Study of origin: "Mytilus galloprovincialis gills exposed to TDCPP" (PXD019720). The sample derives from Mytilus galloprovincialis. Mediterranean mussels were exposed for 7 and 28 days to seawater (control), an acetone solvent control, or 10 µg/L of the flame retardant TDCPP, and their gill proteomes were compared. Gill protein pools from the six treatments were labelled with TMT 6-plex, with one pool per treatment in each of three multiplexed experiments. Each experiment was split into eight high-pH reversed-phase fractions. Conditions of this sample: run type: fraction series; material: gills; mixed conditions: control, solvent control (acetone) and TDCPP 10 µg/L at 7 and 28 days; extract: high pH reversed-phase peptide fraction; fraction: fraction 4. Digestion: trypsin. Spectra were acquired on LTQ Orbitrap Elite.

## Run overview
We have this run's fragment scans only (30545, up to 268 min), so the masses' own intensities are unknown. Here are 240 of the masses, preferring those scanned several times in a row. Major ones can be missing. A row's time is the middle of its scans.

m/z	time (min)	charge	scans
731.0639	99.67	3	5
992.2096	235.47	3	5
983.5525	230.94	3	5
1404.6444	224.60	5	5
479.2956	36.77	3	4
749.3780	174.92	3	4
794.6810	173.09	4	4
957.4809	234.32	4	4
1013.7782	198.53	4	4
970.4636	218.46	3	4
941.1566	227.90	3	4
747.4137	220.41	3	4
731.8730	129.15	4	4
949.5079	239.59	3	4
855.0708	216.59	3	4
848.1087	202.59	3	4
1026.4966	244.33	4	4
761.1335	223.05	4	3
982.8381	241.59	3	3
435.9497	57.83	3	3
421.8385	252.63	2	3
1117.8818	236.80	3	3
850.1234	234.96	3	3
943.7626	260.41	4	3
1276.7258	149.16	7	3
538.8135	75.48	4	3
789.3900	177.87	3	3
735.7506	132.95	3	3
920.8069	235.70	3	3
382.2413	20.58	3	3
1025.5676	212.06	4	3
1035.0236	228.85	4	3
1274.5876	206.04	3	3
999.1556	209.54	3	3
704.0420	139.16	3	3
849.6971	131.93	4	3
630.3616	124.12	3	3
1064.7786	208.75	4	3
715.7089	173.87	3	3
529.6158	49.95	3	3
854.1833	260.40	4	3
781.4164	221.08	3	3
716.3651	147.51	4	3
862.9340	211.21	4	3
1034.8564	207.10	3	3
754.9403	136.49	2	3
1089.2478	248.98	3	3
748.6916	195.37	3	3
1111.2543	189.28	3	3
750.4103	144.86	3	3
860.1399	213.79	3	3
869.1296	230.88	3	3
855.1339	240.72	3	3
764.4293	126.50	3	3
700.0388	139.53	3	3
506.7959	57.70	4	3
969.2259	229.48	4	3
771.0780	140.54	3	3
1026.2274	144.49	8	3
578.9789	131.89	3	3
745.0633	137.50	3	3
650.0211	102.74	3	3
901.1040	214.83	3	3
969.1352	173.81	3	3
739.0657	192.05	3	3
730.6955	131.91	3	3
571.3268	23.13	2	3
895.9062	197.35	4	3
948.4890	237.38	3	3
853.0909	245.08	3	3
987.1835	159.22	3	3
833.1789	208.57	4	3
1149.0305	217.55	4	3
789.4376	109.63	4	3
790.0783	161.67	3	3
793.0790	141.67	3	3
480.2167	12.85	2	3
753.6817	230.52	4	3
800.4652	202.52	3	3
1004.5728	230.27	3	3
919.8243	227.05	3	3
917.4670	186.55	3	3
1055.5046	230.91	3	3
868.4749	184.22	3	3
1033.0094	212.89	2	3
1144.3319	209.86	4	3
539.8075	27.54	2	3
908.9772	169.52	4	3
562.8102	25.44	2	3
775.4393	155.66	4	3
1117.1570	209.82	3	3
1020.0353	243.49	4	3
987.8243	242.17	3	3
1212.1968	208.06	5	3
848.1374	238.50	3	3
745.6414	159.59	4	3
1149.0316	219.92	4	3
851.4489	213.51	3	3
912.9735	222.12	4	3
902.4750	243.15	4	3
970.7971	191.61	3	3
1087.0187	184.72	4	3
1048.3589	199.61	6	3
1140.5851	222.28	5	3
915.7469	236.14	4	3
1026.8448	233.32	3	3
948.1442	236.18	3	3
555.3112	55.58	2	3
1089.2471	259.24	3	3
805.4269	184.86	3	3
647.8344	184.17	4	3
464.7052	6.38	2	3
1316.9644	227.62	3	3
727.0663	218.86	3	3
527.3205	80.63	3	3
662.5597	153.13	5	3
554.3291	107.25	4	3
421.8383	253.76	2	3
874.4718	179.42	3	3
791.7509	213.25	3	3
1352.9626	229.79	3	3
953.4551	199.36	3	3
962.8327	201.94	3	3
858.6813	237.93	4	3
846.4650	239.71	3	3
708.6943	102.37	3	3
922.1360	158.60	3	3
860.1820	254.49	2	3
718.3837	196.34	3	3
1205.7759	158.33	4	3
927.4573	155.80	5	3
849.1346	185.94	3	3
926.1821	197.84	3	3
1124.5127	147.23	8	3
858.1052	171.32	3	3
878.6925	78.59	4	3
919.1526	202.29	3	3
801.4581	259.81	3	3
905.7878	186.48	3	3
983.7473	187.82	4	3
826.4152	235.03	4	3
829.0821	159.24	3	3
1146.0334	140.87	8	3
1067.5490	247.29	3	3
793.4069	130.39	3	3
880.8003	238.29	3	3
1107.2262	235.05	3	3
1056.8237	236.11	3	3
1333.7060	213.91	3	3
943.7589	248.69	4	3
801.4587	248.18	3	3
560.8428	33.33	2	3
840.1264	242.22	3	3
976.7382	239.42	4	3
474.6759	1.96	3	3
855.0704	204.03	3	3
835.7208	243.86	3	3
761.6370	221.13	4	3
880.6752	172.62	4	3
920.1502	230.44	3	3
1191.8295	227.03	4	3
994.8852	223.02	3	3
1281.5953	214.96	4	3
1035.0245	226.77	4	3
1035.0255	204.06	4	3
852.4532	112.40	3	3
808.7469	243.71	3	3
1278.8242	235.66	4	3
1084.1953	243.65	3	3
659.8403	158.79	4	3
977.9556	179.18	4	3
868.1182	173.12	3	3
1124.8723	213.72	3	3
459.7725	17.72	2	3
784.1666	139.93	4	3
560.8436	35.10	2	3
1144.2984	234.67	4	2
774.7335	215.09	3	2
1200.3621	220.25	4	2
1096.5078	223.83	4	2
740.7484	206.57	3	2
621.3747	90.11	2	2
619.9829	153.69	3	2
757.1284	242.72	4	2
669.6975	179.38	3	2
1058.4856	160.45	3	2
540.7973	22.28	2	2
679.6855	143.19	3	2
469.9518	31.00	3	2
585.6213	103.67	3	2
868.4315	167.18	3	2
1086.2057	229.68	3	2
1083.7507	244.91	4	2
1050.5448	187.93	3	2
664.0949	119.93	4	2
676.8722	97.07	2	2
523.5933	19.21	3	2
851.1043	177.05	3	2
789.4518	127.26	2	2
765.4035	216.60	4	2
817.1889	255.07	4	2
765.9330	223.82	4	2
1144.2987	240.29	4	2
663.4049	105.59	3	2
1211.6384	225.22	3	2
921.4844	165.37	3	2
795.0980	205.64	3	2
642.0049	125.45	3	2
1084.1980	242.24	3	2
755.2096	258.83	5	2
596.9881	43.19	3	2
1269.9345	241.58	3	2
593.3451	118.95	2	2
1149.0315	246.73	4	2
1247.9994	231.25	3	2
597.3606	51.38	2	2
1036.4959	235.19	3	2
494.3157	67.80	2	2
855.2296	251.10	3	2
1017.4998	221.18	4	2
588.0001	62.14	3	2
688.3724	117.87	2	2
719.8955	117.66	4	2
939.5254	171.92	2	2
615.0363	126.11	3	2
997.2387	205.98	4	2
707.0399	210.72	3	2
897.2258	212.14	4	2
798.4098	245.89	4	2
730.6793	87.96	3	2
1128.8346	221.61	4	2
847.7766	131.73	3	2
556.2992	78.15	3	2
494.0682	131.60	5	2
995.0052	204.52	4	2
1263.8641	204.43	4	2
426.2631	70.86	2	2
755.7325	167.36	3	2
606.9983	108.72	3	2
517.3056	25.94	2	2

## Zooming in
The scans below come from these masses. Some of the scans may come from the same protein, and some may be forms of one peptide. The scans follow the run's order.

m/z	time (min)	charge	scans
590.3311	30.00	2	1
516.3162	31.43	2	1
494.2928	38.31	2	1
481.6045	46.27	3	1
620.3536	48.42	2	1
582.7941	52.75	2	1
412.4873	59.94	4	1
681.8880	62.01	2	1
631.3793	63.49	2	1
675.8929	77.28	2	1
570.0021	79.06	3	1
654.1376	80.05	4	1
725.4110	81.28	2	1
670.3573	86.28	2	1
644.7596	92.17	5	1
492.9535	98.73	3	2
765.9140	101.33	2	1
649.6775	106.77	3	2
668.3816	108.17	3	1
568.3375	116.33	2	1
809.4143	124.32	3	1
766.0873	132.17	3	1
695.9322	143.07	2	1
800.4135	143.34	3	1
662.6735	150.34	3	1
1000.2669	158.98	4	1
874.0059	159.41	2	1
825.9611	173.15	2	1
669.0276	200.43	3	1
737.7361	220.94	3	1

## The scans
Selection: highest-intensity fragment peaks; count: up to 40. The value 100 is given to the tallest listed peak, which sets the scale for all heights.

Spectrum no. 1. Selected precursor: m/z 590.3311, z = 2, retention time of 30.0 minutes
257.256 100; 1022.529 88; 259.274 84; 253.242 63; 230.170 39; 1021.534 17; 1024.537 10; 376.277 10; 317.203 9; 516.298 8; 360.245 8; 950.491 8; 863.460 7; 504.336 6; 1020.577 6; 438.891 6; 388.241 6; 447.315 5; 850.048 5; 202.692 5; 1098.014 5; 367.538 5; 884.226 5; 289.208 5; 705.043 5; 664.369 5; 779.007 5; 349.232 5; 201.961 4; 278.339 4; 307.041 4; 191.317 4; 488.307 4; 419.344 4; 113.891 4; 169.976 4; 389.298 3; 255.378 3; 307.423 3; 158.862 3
Candidates, best first:
#1 [+229.1629]-SAQC[+57.0215]GAK[+229.1629]: 0.85
Assignments: 230.17 = tag ion | 289.21 = a1 | 317.20 = b1 | 360.25 = a2 | 376.28 = y1 | 388.24 = b2 | 447.32 = y2 | 488.31 = a3 | 504.34 = y3 | 516.30 = b3 | 664.37 = y4 | 863.46 = y6

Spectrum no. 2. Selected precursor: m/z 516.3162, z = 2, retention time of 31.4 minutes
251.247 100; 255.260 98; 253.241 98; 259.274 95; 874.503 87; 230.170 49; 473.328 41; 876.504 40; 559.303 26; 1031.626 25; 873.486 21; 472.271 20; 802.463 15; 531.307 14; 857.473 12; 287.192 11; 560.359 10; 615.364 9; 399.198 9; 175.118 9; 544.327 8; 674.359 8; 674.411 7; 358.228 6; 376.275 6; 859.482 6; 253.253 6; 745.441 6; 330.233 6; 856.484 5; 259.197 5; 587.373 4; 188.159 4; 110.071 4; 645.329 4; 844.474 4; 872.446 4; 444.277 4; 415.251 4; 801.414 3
Candidates, best first:
#1 [+229.1629]-GAGGSPK[+229.1629]: 0.99
Assignments: 230.17 = tag ion | 259.20 = a1 | 287.19 = b1 | 330.23 = a2 | 358.23 = b2 | 376.28 = y1 | 415.25 = b3 | 444.28 = a4 | 472.27 = b4 | 473.33 = y2 | 531.31 = a5 | 559.30 = b5 | 560.36 = y3 | 745.44 = y6 | 1031.63 = p

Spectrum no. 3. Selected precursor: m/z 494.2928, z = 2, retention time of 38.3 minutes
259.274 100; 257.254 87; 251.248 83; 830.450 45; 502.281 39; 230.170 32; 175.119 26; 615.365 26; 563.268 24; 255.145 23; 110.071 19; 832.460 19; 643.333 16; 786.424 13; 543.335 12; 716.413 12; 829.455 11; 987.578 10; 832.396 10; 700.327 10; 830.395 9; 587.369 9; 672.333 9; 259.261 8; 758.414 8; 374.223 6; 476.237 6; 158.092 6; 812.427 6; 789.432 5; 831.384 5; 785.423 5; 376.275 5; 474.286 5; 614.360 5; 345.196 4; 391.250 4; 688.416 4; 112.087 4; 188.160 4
Candidates, best first:
#1 [+229.1629]-GSQLTPR: 0.75
Assignments: 112.09 = imm. R-NH3 | 158.09 = y1-NH3 | 175.12 = y1 | 230.17 = tag ion | 255.15 = y2-NH3 | 374.22 = b2 | 474.29 = a3 | 502.28 = b3 | 587.37 = a4 | 614.36 = y5 | 615.37 = b4 | 688.42 = a5 | 716.41 = b5 | 987.58 = p

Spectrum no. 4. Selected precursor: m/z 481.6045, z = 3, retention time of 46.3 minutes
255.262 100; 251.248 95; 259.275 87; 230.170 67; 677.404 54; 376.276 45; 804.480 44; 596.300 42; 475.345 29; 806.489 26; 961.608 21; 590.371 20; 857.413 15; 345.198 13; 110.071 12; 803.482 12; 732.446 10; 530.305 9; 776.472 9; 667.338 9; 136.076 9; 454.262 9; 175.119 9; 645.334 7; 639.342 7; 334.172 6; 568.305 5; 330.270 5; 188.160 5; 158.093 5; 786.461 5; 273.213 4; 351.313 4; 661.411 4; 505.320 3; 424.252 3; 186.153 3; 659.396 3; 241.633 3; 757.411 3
Candidates, best first:
#1 [+229.1629]-DHNAVSDVK[+229.1629]: 0.99
Assignments: 110.07 = imm. H | 230.17 = tag ion | 241.63 = b2^2 | 334.17 = b4^2 | 345.20 = b1 | 376.28 = y1 | 454.26 = a2 | 475.35 = y2 | 568.31 = a3 | 590.37 = y3 | 596.30 = b3 | 639.34 = a4 | 659.40 = y4-H2O | 667.34 = b4 | 677.40 = y4 | 776.47 = y5

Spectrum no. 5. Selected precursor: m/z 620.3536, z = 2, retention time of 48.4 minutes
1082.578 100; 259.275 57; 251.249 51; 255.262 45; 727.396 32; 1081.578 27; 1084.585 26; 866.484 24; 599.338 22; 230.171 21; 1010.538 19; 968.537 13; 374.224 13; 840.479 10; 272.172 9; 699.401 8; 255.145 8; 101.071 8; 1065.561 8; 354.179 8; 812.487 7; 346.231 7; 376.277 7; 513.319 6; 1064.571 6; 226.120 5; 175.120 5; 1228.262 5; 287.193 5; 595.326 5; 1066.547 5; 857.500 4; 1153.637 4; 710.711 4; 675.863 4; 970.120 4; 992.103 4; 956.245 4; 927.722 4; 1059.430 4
Candidates, best first:
#1 [+229.1629]-GSPQQLQPR: 0.99
Assignments: 101.07 = imm. Q | 175.12 = y1 | 230.17 = tag ion | 255.15 = y2-NH3 | 272.17 = y2 | 287.19 = b1 | 346.23 = a2 | 354.18 = internal-PQQ | 374.22 = b2 | 513.32 = y4 | 595.33 = internal-PQQLQ | 599.34 = b4 | 699.40 = a5 | 727.40 = b5 | 812.49 = a6 | 840.48 = b6 | 866.48 = y7 | 968.54 = b7

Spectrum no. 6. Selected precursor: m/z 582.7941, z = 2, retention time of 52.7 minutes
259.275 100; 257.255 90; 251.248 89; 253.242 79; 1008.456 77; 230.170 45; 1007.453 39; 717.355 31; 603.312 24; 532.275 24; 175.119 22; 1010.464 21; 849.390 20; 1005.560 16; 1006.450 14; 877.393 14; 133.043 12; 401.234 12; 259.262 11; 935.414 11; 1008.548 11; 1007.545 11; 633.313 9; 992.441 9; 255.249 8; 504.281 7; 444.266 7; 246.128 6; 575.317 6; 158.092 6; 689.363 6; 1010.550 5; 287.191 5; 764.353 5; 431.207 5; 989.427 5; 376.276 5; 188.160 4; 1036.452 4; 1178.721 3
Candidates, best first:
#1 [+229.1629]-GNMANC[+57.0215]IR: 0.99
Assignments: 133.04 = imm. C(cam) | 158.09 = y1-NH3 | 175.12 = y1 | 230.17 = tag ion | 287.19 = b1 | 401.23 = b2 | 431.21 = y3-NH3 | 504.28 = a3 | 532.28 = b3 | 575.32 = a4 | 603.31 = b4 | 633.31 = y5 | 689.36 = a5 | 717.36 = b5 | 764.35 = y6 | 849.39 = a6 | 877.39 = b6

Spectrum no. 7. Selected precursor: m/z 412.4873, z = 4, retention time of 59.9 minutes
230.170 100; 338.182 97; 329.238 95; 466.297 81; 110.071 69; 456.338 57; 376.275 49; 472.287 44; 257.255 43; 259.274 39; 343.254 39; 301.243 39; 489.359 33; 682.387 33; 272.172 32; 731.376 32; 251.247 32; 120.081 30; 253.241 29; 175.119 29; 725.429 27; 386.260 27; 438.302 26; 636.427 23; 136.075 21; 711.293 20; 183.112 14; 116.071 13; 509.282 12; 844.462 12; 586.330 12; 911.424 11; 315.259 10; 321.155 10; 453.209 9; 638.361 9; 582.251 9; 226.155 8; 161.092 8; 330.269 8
Candidates, best first:
#1 [+229.1629]-VHIK[+229.1629]EEDYR: 0.99
Assignments: 110.07 = imm. H | 136.08 = imm. Y | 175.12 = y1 | 230.17 = tag ion | 301.24 = a1 | 321.16 = y2-NH3 | 329.24 = b1 | 338.18 = y2 | 438.30 = a2 | 453.21 = y3 | 466.30 = b2 | 582.25 = y4 | 711.29 = y5 | 731.38 = internal-K[+229.1629]EED

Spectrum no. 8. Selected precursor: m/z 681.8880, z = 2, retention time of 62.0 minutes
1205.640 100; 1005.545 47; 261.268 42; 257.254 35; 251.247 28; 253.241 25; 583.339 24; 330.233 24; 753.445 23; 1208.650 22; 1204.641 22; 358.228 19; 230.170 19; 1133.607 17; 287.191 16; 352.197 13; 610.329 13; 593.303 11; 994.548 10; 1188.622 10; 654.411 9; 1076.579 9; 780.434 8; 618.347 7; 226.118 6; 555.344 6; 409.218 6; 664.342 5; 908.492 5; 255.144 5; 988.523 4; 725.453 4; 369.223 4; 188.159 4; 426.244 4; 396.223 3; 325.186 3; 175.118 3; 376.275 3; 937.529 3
Candidates, best first:
#1 [+229.1629]-GAPQVAPSGPPR: 0.99
Assignments: 175.12 = y1 | 226.12 = internal-PQ | 230.17 = tag ion | 255.14 = y2-NH3 | 287.19 = b1 | 325.19 = internal-PQV | 330.23 = a2 | 352.20 = y3-NH3 | 358.23 = b2 | 369.22 = y3 | 396.22 = internal-APQV | 409.22 = y4-NH3 | 426.24 = y4 | 555.34 = a4 | 583.34 = b4 | 593.30 = y6-NH3 | 610.33 = y6 | 664.34 = y7-NH3 | 725.45 = a6 | 753.45 = b6 | 780.43 = y8 | 908.49 = y9 | 937.53 = b8 | 988.52 = y10-NH3 | 994.55 = b9 | 1005.55 = y10 | 1076.58 = y11

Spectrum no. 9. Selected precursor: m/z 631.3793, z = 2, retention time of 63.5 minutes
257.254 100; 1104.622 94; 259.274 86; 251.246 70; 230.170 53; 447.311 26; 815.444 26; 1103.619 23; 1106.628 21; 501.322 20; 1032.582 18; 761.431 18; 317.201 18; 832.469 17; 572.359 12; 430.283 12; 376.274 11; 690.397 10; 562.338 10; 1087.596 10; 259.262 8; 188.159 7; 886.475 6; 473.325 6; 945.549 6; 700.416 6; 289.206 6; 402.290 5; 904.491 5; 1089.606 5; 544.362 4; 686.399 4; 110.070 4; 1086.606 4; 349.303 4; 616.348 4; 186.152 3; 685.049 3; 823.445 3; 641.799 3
Candidates, best first:
#1 [+229.1629]-SLAAQDAK[+229.1629]: 0.99
Assignments: 230.17 = tag ion | 289.21 = a1 | 317.20 = b1 | 376.27 = y1 | 402.29 = a2 | 430.28 = b2 | 447.31 = y2 | 473.33 = a3 | 501.32 = b3 | 544.36 = a4 | 562.34 = y3 | 572.36 = b4 | 690.40 = y4 | 700.42 = b5 | 761.43 = y5 | 815.44 = b6 | 832.47 = y6 | 886.48 = b7 | 945.55 = y7

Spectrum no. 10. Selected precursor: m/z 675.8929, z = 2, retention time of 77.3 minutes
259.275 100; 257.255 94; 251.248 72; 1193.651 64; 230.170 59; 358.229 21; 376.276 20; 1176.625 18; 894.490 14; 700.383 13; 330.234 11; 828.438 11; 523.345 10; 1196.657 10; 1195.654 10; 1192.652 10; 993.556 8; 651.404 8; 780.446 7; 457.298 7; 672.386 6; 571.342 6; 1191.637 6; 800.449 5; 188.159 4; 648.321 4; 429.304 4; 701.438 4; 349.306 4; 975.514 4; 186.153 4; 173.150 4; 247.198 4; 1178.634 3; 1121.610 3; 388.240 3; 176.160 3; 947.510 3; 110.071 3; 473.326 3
Candidates, best first:
#1 [+229.1629]-QVNEQFK[+229.1629]: 0.99
Assignments: 230.17 = tag ion | 330.23 = a1 | 358.23 = b1 | 376.28 = y1 | 429.30 = a2 | 457.30 = b2 | 523.35 = y2 | 571.34 = b3 | 651.40 = y3 | 672.39 = a4 | 700.38 = b4 | 780.45 = y4 | 800.45 = a5 | 828.44 = b5 | 894.49 = y5 | 947.51 = a6 | 975.51 = b6 | 993.56 = y6

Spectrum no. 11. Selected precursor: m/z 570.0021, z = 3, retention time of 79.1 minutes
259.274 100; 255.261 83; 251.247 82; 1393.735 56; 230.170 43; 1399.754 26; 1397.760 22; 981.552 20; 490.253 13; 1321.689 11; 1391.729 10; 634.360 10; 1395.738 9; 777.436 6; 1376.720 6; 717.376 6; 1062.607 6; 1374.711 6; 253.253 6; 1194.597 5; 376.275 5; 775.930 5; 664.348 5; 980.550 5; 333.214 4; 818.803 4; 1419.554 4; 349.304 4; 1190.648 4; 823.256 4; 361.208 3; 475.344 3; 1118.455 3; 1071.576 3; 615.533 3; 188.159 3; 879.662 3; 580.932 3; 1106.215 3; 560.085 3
Candidates, best first:
#1 [+229.1629]-MEINK[+229.1629]EEK[+229.1629]: 0.90
Assignments: 230.17 = tag ion | 333.21 = a1 | 361.21 = b1 | 376.28 = y1 | 490.25 = b2 | 634.36 = y3 | 717.38 = b4

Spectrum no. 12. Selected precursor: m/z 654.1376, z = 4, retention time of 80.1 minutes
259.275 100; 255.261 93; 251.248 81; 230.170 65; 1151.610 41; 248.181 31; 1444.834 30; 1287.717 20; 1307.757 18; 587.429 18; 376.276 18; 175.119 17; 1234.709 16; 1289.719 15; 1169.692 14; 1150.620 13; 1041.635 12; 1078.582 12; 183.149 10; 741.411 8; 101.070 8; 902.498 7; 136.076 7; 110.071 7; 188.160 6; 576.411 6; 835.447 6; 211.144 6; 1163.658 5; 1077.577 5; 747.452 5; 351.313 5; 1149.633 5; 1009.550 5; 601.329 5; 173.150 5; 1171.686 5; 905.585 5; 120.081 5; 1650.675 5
Candidates, best first:
#1 [+229.1629]-K[+229.1629]PVEEQPIAEEGDK[+229.1629]K[+229.1629]: 0.99
Assignments: 101.07 = imm. Q | 230.17 = tag ion | 376.28 = y1 | 587.43 = b1 | 905.59 = y4 | 1041.64 = b5 | 1163.66 = y6 | 1169.69 = b6 | 1234.71 = y7 | 1444.83 = y9

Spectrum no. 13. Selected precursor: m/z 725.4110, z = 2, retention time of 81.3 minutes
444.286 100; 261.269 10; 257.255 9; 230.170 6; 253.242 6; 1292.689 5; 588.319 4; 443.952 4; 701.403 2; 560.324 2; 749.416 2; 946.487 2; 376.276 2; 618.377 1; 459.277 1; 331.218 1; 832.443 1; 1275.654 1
Candidates, best first:
#1 [+229.1629]-TQELMNQK[+229.1629]: 0.90
Assignments: 230.17 = tag ion | 331.22 = b1 | 376.28 = y1 | 459.28 = b2 | 560.32 = a3 | 588.32 = b3 | 618.38 = y3 | 701.40 = b4 | 749.42 = y4 | 832.44 = b5 | 946.49 = b6

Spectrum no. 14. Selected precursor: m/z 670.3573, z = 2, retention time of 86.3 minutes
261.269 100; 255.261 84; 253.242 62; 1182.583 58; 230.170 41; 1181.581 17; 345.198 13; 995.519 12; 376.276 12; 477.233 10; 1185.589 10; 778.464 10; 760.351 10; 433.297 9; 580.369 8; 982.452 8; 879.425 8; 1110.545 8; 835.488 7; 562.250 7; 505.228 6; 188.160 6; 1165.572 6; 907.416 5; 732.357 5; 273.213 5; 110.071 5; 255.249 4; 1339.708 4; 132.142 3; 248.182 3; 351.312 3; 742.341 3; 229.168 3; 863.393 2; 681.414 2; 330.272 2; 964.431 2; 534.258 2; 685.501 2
Candidates, best first:
#1 [+229.1629]-DC[+57.0215]GPTFGK[+229.1629]: 0.99
Assignments: 230.17 = tag ion | 345.20 = b1 | 376.28 = y1 | 433.30 = y2 | 477.23 = a2 | 505.23 = b2 | 534.26 = a3 | 562.25 = b3 | 580.37 = y3 | 681.41 = y4 | 732.36 = a5 | 742.34 = b5-H2O | 760.35 = b5 | 778.46 = y5 | 835.49 = y6 | 879.43 = a6 | 907.42 = b6 | 995.52 = y7 | 1339.71 = p

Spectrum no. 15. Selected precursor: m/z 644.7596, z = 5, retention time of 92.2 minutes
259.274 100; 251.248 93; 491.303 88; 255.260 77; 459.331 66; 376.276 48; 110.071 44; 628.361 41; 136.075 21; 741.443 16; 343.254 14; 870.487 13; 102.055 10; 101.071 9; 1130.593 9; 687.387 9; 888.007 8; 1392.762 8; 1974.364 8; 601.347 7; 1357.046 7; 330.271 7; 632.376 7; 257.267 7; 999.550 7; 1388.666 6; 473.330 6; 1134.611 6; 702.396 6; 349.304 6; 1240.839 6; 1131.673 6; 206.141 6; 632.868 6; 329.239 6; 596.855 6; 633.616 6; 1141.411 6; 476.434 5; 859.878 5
Candidates, best first:
#1 [+229.1629]-LAK[+229.1629]EEYAEQTQK[+229.1629]DQELHDK[+229.1629]: 0.99
Assignments: 101.07 = imm. Q | 102.06 = imm. E | 110.07 = imm. H | 136.08 = imm. Y | 343.25 = b1 | 376.28 = y1 | 491.30 = y2 | 596.86 = b6^2 | 601.35 = internal-QK[+229.1629]D | 628.36 = y3 | 632.38 = b7^2 | 687.39 = internal-AK[+229.1629]EE | 702.40 = internal-TQK[+229.1629]D | 741.44 = y4 | 870.49 = y5

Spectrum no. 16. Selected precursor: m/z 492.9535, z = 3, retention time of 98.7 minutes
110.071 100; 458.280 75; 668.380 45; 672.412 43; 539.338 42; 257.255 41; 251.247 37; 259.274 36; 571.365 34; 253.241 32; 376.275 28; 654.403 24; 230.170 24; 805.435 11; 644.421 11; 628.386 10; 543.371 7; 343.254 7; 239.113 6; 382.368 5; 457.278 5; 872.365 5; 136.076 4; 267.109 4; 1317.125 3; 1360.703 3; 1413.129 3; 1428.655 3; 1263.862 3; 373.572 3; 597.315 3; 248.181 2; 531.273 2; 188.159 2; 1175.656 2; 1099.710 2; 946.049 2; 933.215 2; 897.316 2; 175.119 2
Candidates, best first:
#1 [+229.1629]-LDITHEYK[+229.1629]: 0.99
Assignments: 110.07 = imm. H | 136.08 = imm. Y | 230.17 = tag ion | 239.11 = internal-TH | 267.11 = internal-HE | 343.25 = b1 | 376.28 = y1 | 458.28 = b2 | 539.34 = y2 | 543.37 = a3 | 571.37 = b3 | 644.42 = a4 | 654.40 = b4-H2O | 668.38 = y3 | 672.41 = b4 | 805.44 = y4

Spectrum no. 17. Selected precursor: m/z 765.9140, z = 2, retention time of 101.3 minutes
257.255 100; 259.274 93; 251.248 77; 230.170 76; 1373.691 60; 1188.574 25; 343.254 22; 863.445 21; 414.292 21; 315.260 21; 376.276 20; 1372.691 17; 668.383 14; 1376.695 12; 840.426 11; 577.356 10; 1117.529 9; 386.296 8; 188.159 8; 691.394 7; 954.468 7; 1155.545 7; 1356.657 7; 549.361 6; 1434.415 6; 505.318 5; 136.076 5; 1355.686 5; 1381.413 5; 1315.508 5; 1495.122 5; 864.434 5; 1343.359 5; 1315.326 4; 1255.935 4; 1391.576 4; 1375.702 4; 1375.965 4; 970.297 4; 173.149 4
Candidates, best first:
#1 [+229.1629]-LAYNGDYEK[+229.1629]: 0.99
Assignments: 136.08 = imm. Y | 230.17 = tag ion | 315.26 = a1 | 343.25 = b1 | 376.28 = y1 | 386.30 = a2 | 414.29 = b2 | 505.32 = y2 | 549.36 = a3 | 577.36 = b3 | 668.38 = y3 | 691.39 = b4 | 840.43 = y5 | 863.45 = b6 | 954.47 = y6 | 1117.53 = y7 | 1155.55 = b8 | 1188.57 = y8

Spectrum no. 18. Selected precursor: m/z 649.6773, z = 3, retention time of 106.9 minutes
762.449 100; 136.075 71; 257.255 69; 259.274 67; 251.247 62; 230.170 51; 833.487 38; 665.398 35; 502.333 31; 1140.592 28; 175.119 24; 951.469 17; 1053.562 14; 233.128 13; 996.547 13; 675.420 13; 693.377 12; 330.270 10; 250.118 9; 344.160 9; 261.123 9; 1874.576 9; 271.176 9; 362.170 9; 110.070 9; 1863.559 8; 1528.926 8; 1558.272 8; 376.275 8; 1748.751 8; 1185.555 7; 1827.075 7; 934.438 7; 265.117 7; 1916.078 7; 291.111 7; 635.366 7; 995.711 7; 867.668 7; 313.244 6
Candidates, best first:
#1 NYK[+229.1629]GDSGYAPYTILR: 0.99
Assignments: 136.08 = imm. Y | 175.12 = y1 | 230.17 = tag ion | 233.13 = internal-PY-CO | 250.12 = a2 | 261.12 = internal-PY | 265.12 = internal-YT | 271.18 = y2-NH3 | 344.16 = internal-PYT-H2O | 362.17 = internal-PYT | 502.33 = y4 | 635.37 = b3 | 665.40 = y5 | 693.38 = internal-YK[+229.1629]GD | 762.45 = y6 | 833.49 = y7 | 934.44 = b7-NH3 | 951.47 = b7 | 996.55 = y8 | 1053.56 = y9 | 1140.59 = y10 | 1185.56 = b9

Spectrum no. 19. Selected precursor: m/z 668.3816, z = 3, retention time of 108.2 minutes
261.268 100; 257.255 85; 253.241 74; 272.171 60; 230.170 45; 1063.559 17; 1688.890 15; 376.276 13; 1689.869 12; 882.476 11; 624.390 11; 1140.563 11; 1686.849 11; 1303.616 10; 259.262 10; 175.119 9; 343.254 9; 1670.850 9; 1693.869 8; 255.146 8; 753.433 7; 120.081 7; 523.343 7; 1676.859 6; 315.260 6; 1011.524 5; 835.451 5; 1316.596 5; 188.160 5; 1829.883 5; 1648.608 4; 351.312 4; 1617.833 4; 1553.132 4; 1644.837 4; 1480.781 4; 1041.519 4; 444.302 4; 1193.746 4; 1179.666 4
Candidates, best first:
#1 [+229.1629]-LK[+229.1629]YEEEETFK[+229.1629]: 0.99
Assignments: 120.08 = imm. F | 230.17 = tag ion | 315.26 = a1 | 343.25 = b1 | 376.28 = y1 | 523.34 = y2 | 624.39 = y3 | 753.43 = y4 | 882.48 = y5 | 1011.52 = y6 | 1140.56 = y7 | 1303.62 = y8 | 1480.78 = b8

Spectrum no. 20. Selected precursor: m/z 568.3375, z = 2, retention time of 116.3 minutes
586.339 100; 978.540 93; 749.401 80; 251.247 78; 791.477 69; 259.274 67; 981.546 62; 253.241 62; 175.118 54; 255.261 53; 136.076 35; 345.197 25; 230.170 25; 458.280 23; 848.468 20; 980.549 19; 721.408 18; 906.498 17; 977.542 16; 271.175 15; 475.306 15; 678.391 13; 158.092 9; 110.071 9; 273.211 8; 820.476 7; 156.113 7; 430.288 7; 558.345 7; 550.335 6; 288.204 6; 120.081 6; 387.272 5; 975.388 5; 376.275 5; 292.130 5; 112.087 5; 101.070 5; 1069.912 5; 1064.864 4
Candidates, best first:
#1 [+229.1629]-DLQYVLR: 0.99
Assignments: 101.07 = imm. Q | 112.09 = imm. R-NH3 | 136.08 = imm. Y | 158.09 = y1-NH3 | 175.12 = y1 | 230.17 = tag ion | 271.18 = y2-NH3 | 288.20 = y2 | 292.13 = internal-QY | 345.20 = b1 | 387.27 = y3 | 430.29 = a2 | 458.28 = b2 | 550.34 = y4 | 558.35 = a3 | 586.34 = b3 | 678.39 = y5 | 721.41 = a4 | 749.40 = b4 | 791.48 = y6 | 820.48 = a5 | 848.47 = b5

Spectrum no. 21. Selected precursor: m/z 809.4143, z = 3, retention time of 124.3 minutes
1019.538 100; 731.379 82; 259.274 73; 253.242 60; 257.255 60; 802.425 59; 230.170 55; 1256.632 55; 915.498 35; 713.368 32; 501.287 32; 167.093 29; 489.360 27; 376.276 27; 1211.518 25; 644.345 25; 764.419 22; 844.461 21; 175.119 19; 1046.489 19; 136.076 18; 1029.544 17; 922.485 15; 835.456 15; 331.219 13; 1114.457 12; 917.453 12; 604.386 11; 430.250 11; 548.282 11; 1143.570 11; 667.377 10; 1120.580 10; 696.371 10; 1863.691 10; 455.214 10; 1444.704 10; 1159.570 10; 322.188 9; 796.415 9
Candidates, best first:
#1 [+229.1629]-TPSESIANNYTPSAC[+57.0215]DLK[+229.1629]: 0.99
Assignments: 136.08 = imm. Y | 230.17 = tag ion | 331.22 = b1 | 376.28 = y1 | 489.36 = y2 | 604.39 = y3 | 644.35 = b4 | 713.37 = b5-H2O | 731.38 = b5 | 764.42 = y4 | 835.46 = y5 | 844.46 = b6 | 915.50 = b7 | 922.49 = y6 | 1019.54 = y7 | 1029.54 = b8 | 1120.58 = y8

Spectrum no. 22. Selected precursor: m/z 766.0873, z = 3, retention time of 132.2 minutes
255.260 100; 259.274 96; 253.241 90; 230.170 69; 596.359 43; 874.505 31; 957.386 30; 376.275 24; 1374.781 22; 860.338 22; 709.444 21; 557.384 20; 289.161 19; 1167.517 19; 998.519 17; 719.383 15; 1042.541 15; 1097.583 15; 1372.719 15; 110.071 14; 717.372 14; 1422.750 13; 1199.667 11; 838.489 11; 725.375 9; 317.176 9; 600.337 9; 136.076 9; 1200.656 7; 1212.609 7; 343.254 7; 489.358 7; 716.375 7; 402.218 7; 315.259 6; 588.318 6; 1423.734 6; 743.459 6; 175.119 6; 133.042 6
Candidates, best first:
#1 [+229.1629]-GDK[+229.1629]DPLDVC[+57.0215]EIGYK[+229.1629]: 0.99
Assignments: 133.04 = imm. C(cam) | 136.08 = imm. Y | 230.17 = tag ion | 376.28 = y1 | 402.22 = b2 | 588.32 = internal-DK[+229.1629]D | 596.36 = y3 | 600.34 = b7^2 | 709.44 = y4 | 838.49 = y5 | 874.51 = b4 | 998.52 = y6 | 1097.58 = y7 | 1199.67 = b7 | 1212.61 = y8 | 1422.75 = y10

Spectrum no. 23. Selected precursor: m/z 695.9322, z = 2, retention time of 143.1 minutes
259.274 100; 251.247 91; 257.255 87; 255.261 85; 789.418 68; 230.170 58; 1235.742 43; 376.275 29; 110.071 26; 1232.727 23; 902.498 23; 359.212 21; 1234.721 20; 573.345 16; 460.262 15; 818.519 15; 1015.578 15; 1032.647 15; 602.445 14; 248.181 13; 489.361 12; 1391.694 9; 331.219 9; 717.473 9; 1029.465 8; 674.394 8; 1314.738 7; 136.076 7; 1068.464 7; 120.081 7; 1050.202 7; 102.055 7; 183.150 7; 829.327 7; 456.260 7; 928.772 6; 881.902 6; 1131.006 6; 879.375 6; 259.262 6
Candidates, best first:
#1 [+229.1629]-ETITDILK[+229.1629]: 0.99
Assignments: 102.06 = imm. E | 230.17 = tag ion | 331.22 = a1 | 359.21 = b1 | 376.28 = y1 | 460.26 = b2 | 489.36 = y2 | 573.35 = b3 | 602.45 = y3 | 674.39 = b4 | 717.47 = y4 | 789.42 = b5 | 818.52 = y5 | 902.50 = b6 | 1015.58 = b7 | 1032.65 = y7

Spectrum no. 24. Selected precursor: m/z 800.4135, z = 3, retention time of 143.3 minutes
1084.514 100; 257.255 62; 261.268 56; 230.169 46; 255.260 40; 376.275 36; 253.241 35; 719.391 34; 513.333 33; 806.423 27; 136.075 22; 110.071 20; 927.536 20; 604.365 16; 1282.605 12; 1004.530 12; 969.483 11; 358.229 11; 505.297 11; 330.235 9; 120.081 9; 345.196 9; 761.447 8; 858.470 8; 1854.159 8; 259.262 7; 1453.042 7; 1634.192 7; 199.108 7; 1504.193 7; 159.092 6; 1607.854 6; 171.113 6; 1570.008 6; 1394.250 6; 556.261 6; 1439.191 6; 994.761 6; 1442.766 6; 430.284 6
Candidates, best first:
#1 [+229.1629]-QFVDSYDPTIENTFHK[+229.1629]: 0.99
Assignments: 110.07 = imm. H | 120.08 = imm. F | 136.08 = imm. Y | 171.11 = internal-PT-CO | 199.11 = internal-PT | 230.17 = tag ion | 330.24 = a1 | 358.23 = b1 | 376.28 = y1 | 505.30 = b2 | 513.33 = y2 | 604.37 = b3 | 719.39 = b4 | 761.45 = y4 | 806.42 = b5 | 858.47 = y5-NH3 | 969.48 = b6 | 1004.53 = y6 | 1084.51 = b7 | 1282.61 = b9

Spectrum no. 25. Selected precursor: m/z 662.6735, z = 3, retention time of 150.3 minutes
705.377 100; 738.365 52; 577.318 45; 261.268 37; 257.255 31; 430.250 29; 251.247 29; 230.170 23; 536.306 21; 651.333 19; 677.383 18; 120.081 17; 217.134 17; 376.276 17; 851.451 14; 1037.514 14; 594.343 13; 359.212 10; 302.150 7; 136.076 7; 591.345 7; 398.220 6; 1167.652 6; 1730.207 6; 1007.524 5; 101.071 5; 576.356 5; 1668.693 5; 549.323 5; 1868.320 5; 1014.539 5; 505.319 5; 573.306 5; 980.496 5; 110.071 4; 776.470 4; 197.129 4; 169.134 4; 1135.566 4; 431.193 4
Candidates, best first:
#1 [+229.1629]-EAFQPFGEISDC[+57.0215]K[+229.1629]: 0.99
Assignments: 101.07 = imm. Q | 120.08 = imm. F | 230.17 = tag ion | 302.15 = internal-PFG | 359.21 = b1 | 376.28 = y1 | 430.25 = b2 | 431.19 = internal-PFGE | 536.31 = y2 | 549.32 = a3 | 577.32 = b3 | 651.33 = y3 | 677.38 = a4 | 705.38 = b4 | 738.37 = y4 | 851.45 = y5 | 980.50 = y6 | 1037.51 = y7 | 1135.57 = b8

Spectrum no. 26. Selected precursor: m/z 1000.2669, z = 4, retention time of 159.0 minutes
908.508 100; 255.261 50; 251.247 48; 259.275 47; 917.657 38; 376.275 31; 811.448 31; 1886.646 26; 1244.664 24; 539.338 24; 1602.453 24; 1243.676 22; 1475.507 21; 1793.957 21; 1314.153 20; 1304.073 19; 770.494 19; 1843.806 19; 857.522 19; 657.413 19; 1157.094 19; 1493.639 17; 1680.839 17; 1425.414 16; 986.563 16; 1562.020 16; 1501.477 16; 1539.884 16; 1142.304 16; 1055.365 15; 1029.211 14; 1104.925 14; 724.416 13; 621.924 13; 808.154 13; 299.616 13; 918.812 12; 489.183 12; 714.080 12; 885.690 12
Candidates, best first:
#1 [+229.1629]-QLVSLSEQELVSC[+57.0215]DK[+229.1629]VDQGC[+57.0215]EGGLPSNAYK[+229.1629]: 0.90
Assignments: 376.28 = y1 | 539.34 = y2 | 657.41 = b4 | 724.42 = y4 | 770.49 = b5 | 811.45 = y5 | 857.52 = b6 | 908.51 = y6 | 986.56 = b7 | 1243.68 = b9

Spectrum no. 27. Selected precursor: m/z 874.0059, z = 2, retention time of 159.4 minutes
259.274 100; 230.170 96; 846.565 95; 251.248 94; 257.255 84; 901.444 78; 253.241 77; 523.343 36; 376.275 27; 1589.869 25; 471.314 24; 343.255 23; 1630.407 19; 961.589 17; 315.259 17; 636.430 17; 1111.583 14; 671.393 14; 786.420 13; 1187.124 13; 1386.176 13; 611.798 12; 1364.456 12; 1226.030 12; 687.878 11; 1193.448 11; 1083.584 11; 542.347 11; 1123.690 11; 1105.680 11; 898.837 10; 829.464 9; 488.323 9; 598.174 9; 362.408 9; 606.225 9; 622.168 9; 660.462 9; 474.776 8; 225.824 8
Candidates, best first:
#1 [+229.1629]-IQAEDDPLLFK[+229.1629]: 0.99
Assignments: 230.17 = tag ion | 315.26 = a1 | 343.26 = b1 | 376.28 = y1 | 471.31 = b2 | 523.34 = y2 | 542.35 = b3 | 636.43 = y3 | 671.39 = b4 | 786.42 = b5 | 846.57 = y5 | 901.44 = b6 | 961.59 = y6 | 1083.58 = a8 | 1111.58 = b8

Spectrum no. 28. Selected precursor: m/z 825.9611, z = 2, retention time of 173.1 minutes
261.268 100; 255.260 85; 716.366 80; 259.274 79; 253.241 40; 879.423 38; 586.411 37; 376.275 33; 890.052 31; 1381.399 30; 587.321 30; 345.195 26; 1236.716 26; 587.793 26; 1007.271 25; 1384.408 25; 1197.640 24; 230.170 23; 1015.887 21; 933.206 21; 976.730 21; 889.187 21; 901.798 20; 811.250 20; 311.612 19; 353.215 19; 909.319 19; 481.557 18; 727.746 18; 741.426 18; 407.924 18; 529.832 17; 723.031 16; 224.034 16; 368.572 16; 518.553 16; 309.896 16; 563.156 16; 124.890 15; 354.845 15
Candidates, best first:
#1 [+229.1629]-DIEEYWPLK[+229.1629]: 0.98
Assignments: 230.17 = tag ion | 345.20 = b1 | 376.28 = y1 | 586.41 = y3 | 587.32 = b3 | 716.37 = b4 | 879.42 = b5

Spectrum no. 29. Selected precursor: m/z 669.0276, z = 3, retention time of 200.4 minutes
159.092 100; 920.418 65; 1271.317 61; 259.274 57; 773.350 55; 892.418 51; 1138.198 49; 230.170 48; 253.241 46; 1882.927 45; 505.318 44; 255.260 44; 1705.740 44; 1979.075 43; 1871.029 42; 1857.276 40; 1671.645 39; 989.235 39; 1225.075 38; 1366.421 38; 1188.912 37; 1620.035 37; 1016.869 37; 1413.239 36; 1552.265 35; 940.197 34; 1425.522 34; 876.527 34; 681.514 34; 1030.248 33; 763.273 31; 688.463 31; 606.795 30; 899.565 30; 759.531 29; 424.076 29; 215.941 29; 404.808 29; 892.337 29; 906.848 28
Candidates, best first:
#1 [+229.1629]-SDPDEFWPALLEK[+229.1629]: 0.65
Assignments: 159.09 = imm. W | 230.17 = tag ion | 505.32 = y2 | 773.35 = b5 | 899.57 = y6 | 920.42 = b6

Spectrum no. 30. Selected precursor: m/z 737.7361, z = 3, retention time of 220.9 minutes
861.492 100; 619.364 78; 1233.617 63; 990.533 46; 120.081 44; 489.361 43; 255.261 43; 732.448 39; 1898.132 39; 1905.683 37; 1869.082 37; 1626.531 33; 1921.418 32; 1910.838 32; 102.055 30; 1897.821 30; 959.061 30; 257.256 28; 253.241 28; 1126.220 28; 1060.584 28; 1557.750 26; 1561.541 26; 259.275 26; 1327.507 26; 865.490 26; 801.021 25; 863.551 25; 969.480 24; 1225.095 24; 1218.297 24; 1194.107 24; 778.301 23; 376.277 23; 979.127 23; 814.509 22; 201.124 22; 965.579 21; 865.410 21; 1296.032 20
Candidates, best first:
#1 [+229.1629]-LFELEEQDLFNDLK[+229.1629]: 0.99
Assignments: 102.06 = imm. E | 120.08 = imm. F | 376.28 = y1 | 489.36 = y2 | 619.36 = b3 | 732.45 = b4 | 861.49 = b5 | 865.49 = y5 | 990.53 = b6 | 1233.62 = b8

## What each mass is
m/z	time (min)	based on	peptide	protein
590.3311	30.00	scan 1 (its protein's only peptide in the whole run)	[+229.1629]-SAQC[+57.0215]GAK[+229.1629]	Death domain-containing protein (A0A8B6DSC9) (rests on one peptide)
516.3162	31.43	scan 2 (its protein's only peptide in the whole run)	[+229.1629]-GAGGSPK[+229.1629]	Forkhead box protein K (A0A8B6FRZ6) (rests on one peptide)
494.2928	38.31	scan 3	[+229.1629]-GSQLTPR (uncertain)	Nuclear factor NF-kappa-B p105 subunit (A0A8B6CIP6), if the peptide is right
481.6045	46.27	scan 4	[+229.1629]-DHNAVSDVK[+229.1629]	Cathepsin F (A0A8B6GN74)
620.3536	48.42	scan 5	[+229.1629]-GSPQQLQPR	Nuclear factor NF-kappa-B p105 subunit (A0A8B6CIP6)
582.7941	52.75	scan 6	[+229.1629]-GNMANC[+57.0215]IR	ADP/ATP translocase (A0A8B6GV47)
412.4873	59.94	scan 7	[+229.1629]-VHIK[+229.1629]EEDYR	Transglutaminase 1 (A0A8B6EMR0)
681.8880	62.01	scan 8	[+229.1629]-GAPQVAPSGPPR	SAM domain-containing protein (A0A8B6DPV0)
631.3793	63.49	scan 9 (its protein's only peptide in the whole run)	[+229.1629]-SLAAQDAK[+229.1629]	Mitochondrial pyruvate carrier (A0A8B6C3D2) (rests on one peptide)
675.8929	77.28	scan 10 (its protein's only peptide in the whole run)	[+229.1629]-QVNEQFK[+229.1629]	ATPase ASNA1 homolog (A0A8B6GEY3) (rests on one peptide)
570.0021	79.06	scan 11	[+229.1629]-MEINK[+229.1629]EEK[+229.1629]	Inorganic pyrophosphatase (A0A8B6HD25)
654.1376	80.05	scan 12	[+229.1629]-K[+229.1629]PVEEQPIAEEGDK[+229.1629]K[+229.1629]	Sperm flagellar protein 2 (A0A8B6BM01)
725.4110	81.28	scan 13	[+229.1629]-TQELMNQK[+229.1629]	TLDc domain-containing protein (A0A8B6D4H3)
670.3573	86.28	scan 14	[+229.1629]-DC[+57.0215]GPTFGK[+229.1629]	TLDc domain-containing protein (A0A8B6D4H3)
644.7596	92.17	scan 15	[+229.1629]-LAK[+229.1629]EEYAEQTQK[+229.1629]DQELHDK[+229.1629]	Sperm flagellar protein 2 (A0A8B6BM01)
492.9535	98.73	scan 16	[+229.1629]-LDITHEYK[+229.1629]	Transglutaminase 1 (A0A8B6EMR0)
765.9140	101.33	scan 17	[+229.1629]-LAYNGDYEK[+229.1629]	glutathione transferase (A0A8B6CC47)
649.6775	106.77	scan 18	NYK[+229.1629]GDSGYAPYTILR	Epidermal growth factor receptor kinase substrate 8 (A0A8B6GL66)
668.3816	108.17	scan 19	[+229.1629]-LK[+229.1629]YEEEETFK[+229.1629]	Transglutaminase 1 (A0A8B6EMR0)
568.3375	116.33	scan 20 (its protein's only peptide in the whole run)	[+229.1629]-DLQYVLR	Sperm-associated antigen 17 (A0A8B6EU46) (rests on one peptide)
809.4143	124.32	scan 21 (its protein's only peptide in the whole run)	[+229.1629]-TPSESIANNYTPSAC[+57.0215]DLK[+229.1629]	Dynein axonemal heavy chain (A0A8B6GAC4) (rests on one peptide)
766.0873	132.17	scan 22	[+229.1629]-GDK[+229.1629]DPLDVC[+57.0215]EIGYK[+229.1629]	Inorganic pyrophosphatase (A0A8B6HD25)
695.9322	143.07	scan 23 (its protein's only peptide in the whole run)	[+229.1629]-ETITDILK[+229.1629]	Uncharacterized protein (A0A8B6EBX5) (rests on one peptide)
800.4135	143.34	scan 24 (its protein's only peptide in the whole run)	[+229.1629]-QFVDSYDPTIENTFHK[+229.1629]	Ras homolog enriched in brain (A0A8B6BFI8) (rests on one peptide)
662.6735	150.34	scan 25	[+229.1629]-EAFQPFGEISDC[+57.0215]K[+229.1629]	Nucleolysin TIA-1/TIAR (A0A8B6E3L4)
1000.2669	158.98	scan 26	[+229.1629]-QLVSLSEQELVSC[+57.0215]DK[+229.1629]VDQGC[+57.0215]EGGLPSNAYK[+229.1629]	Cathepsin F (A0A8B6GN74)
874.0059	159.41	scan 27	[+229.1629]-IQAEDDPLLFK[+229.1629]	Transglutaminase 1 (A0A8B6EMR0)
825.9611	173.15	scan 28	[+229.1629]-DIEEYWPLK[+229.1629]	TLDc domain-containing protein (A0A8B6D4H3)
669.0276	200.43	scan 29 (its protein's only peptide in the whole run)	[+229.1629]-SDPDEFWPALLEK[+229.1629] (uncertain)	Uncharacterized protein (A0A8B6FP06), if the peptide is right (rests on one peptide)
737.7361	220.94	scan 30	[+229.1629]-LFELEEQDLFNDLK[+229.1629]	EH domain-containing protein 1 (A0A8B6D865)

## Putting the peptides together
- Scans 4 and 26: 2 peptides of Cathepsin F (MGAL_10B019007, A0A8B6GN74). These scans cover residues 425-433 and 460-489 of its 630 residues.
- Scans 7, 16, 19 and 27: 4 peptides of Transglutaminase 1 (MGAL_10B082882, A0A8B6EMR0). These scans cover residues 293-303, 627-634, 731-740 and 772-780 of its 880 residues.
- Scans 11 and 22: 2 peptides of Inorganic pyrophosphatase (MGAL_10B029702, A0A8B6HD25). These scans cover residues 107-114 and 164-177 of its 336 residues.
- Scans 12 and 15: 2 peptides of Sperm flagellar protein 2 (MGAL_10B022787, A0A8B6BM01). These scans cover residues 396-414 and 1281-1295 of its 1887 residues.
- Scans 13, 14 and 28: 3 peptides of TLDc domain-containing protein (MGAL_10B090142, A0A8B6D4H3). These scans cover residues 115-122, 208-216 and 370-377 of its 484 residues.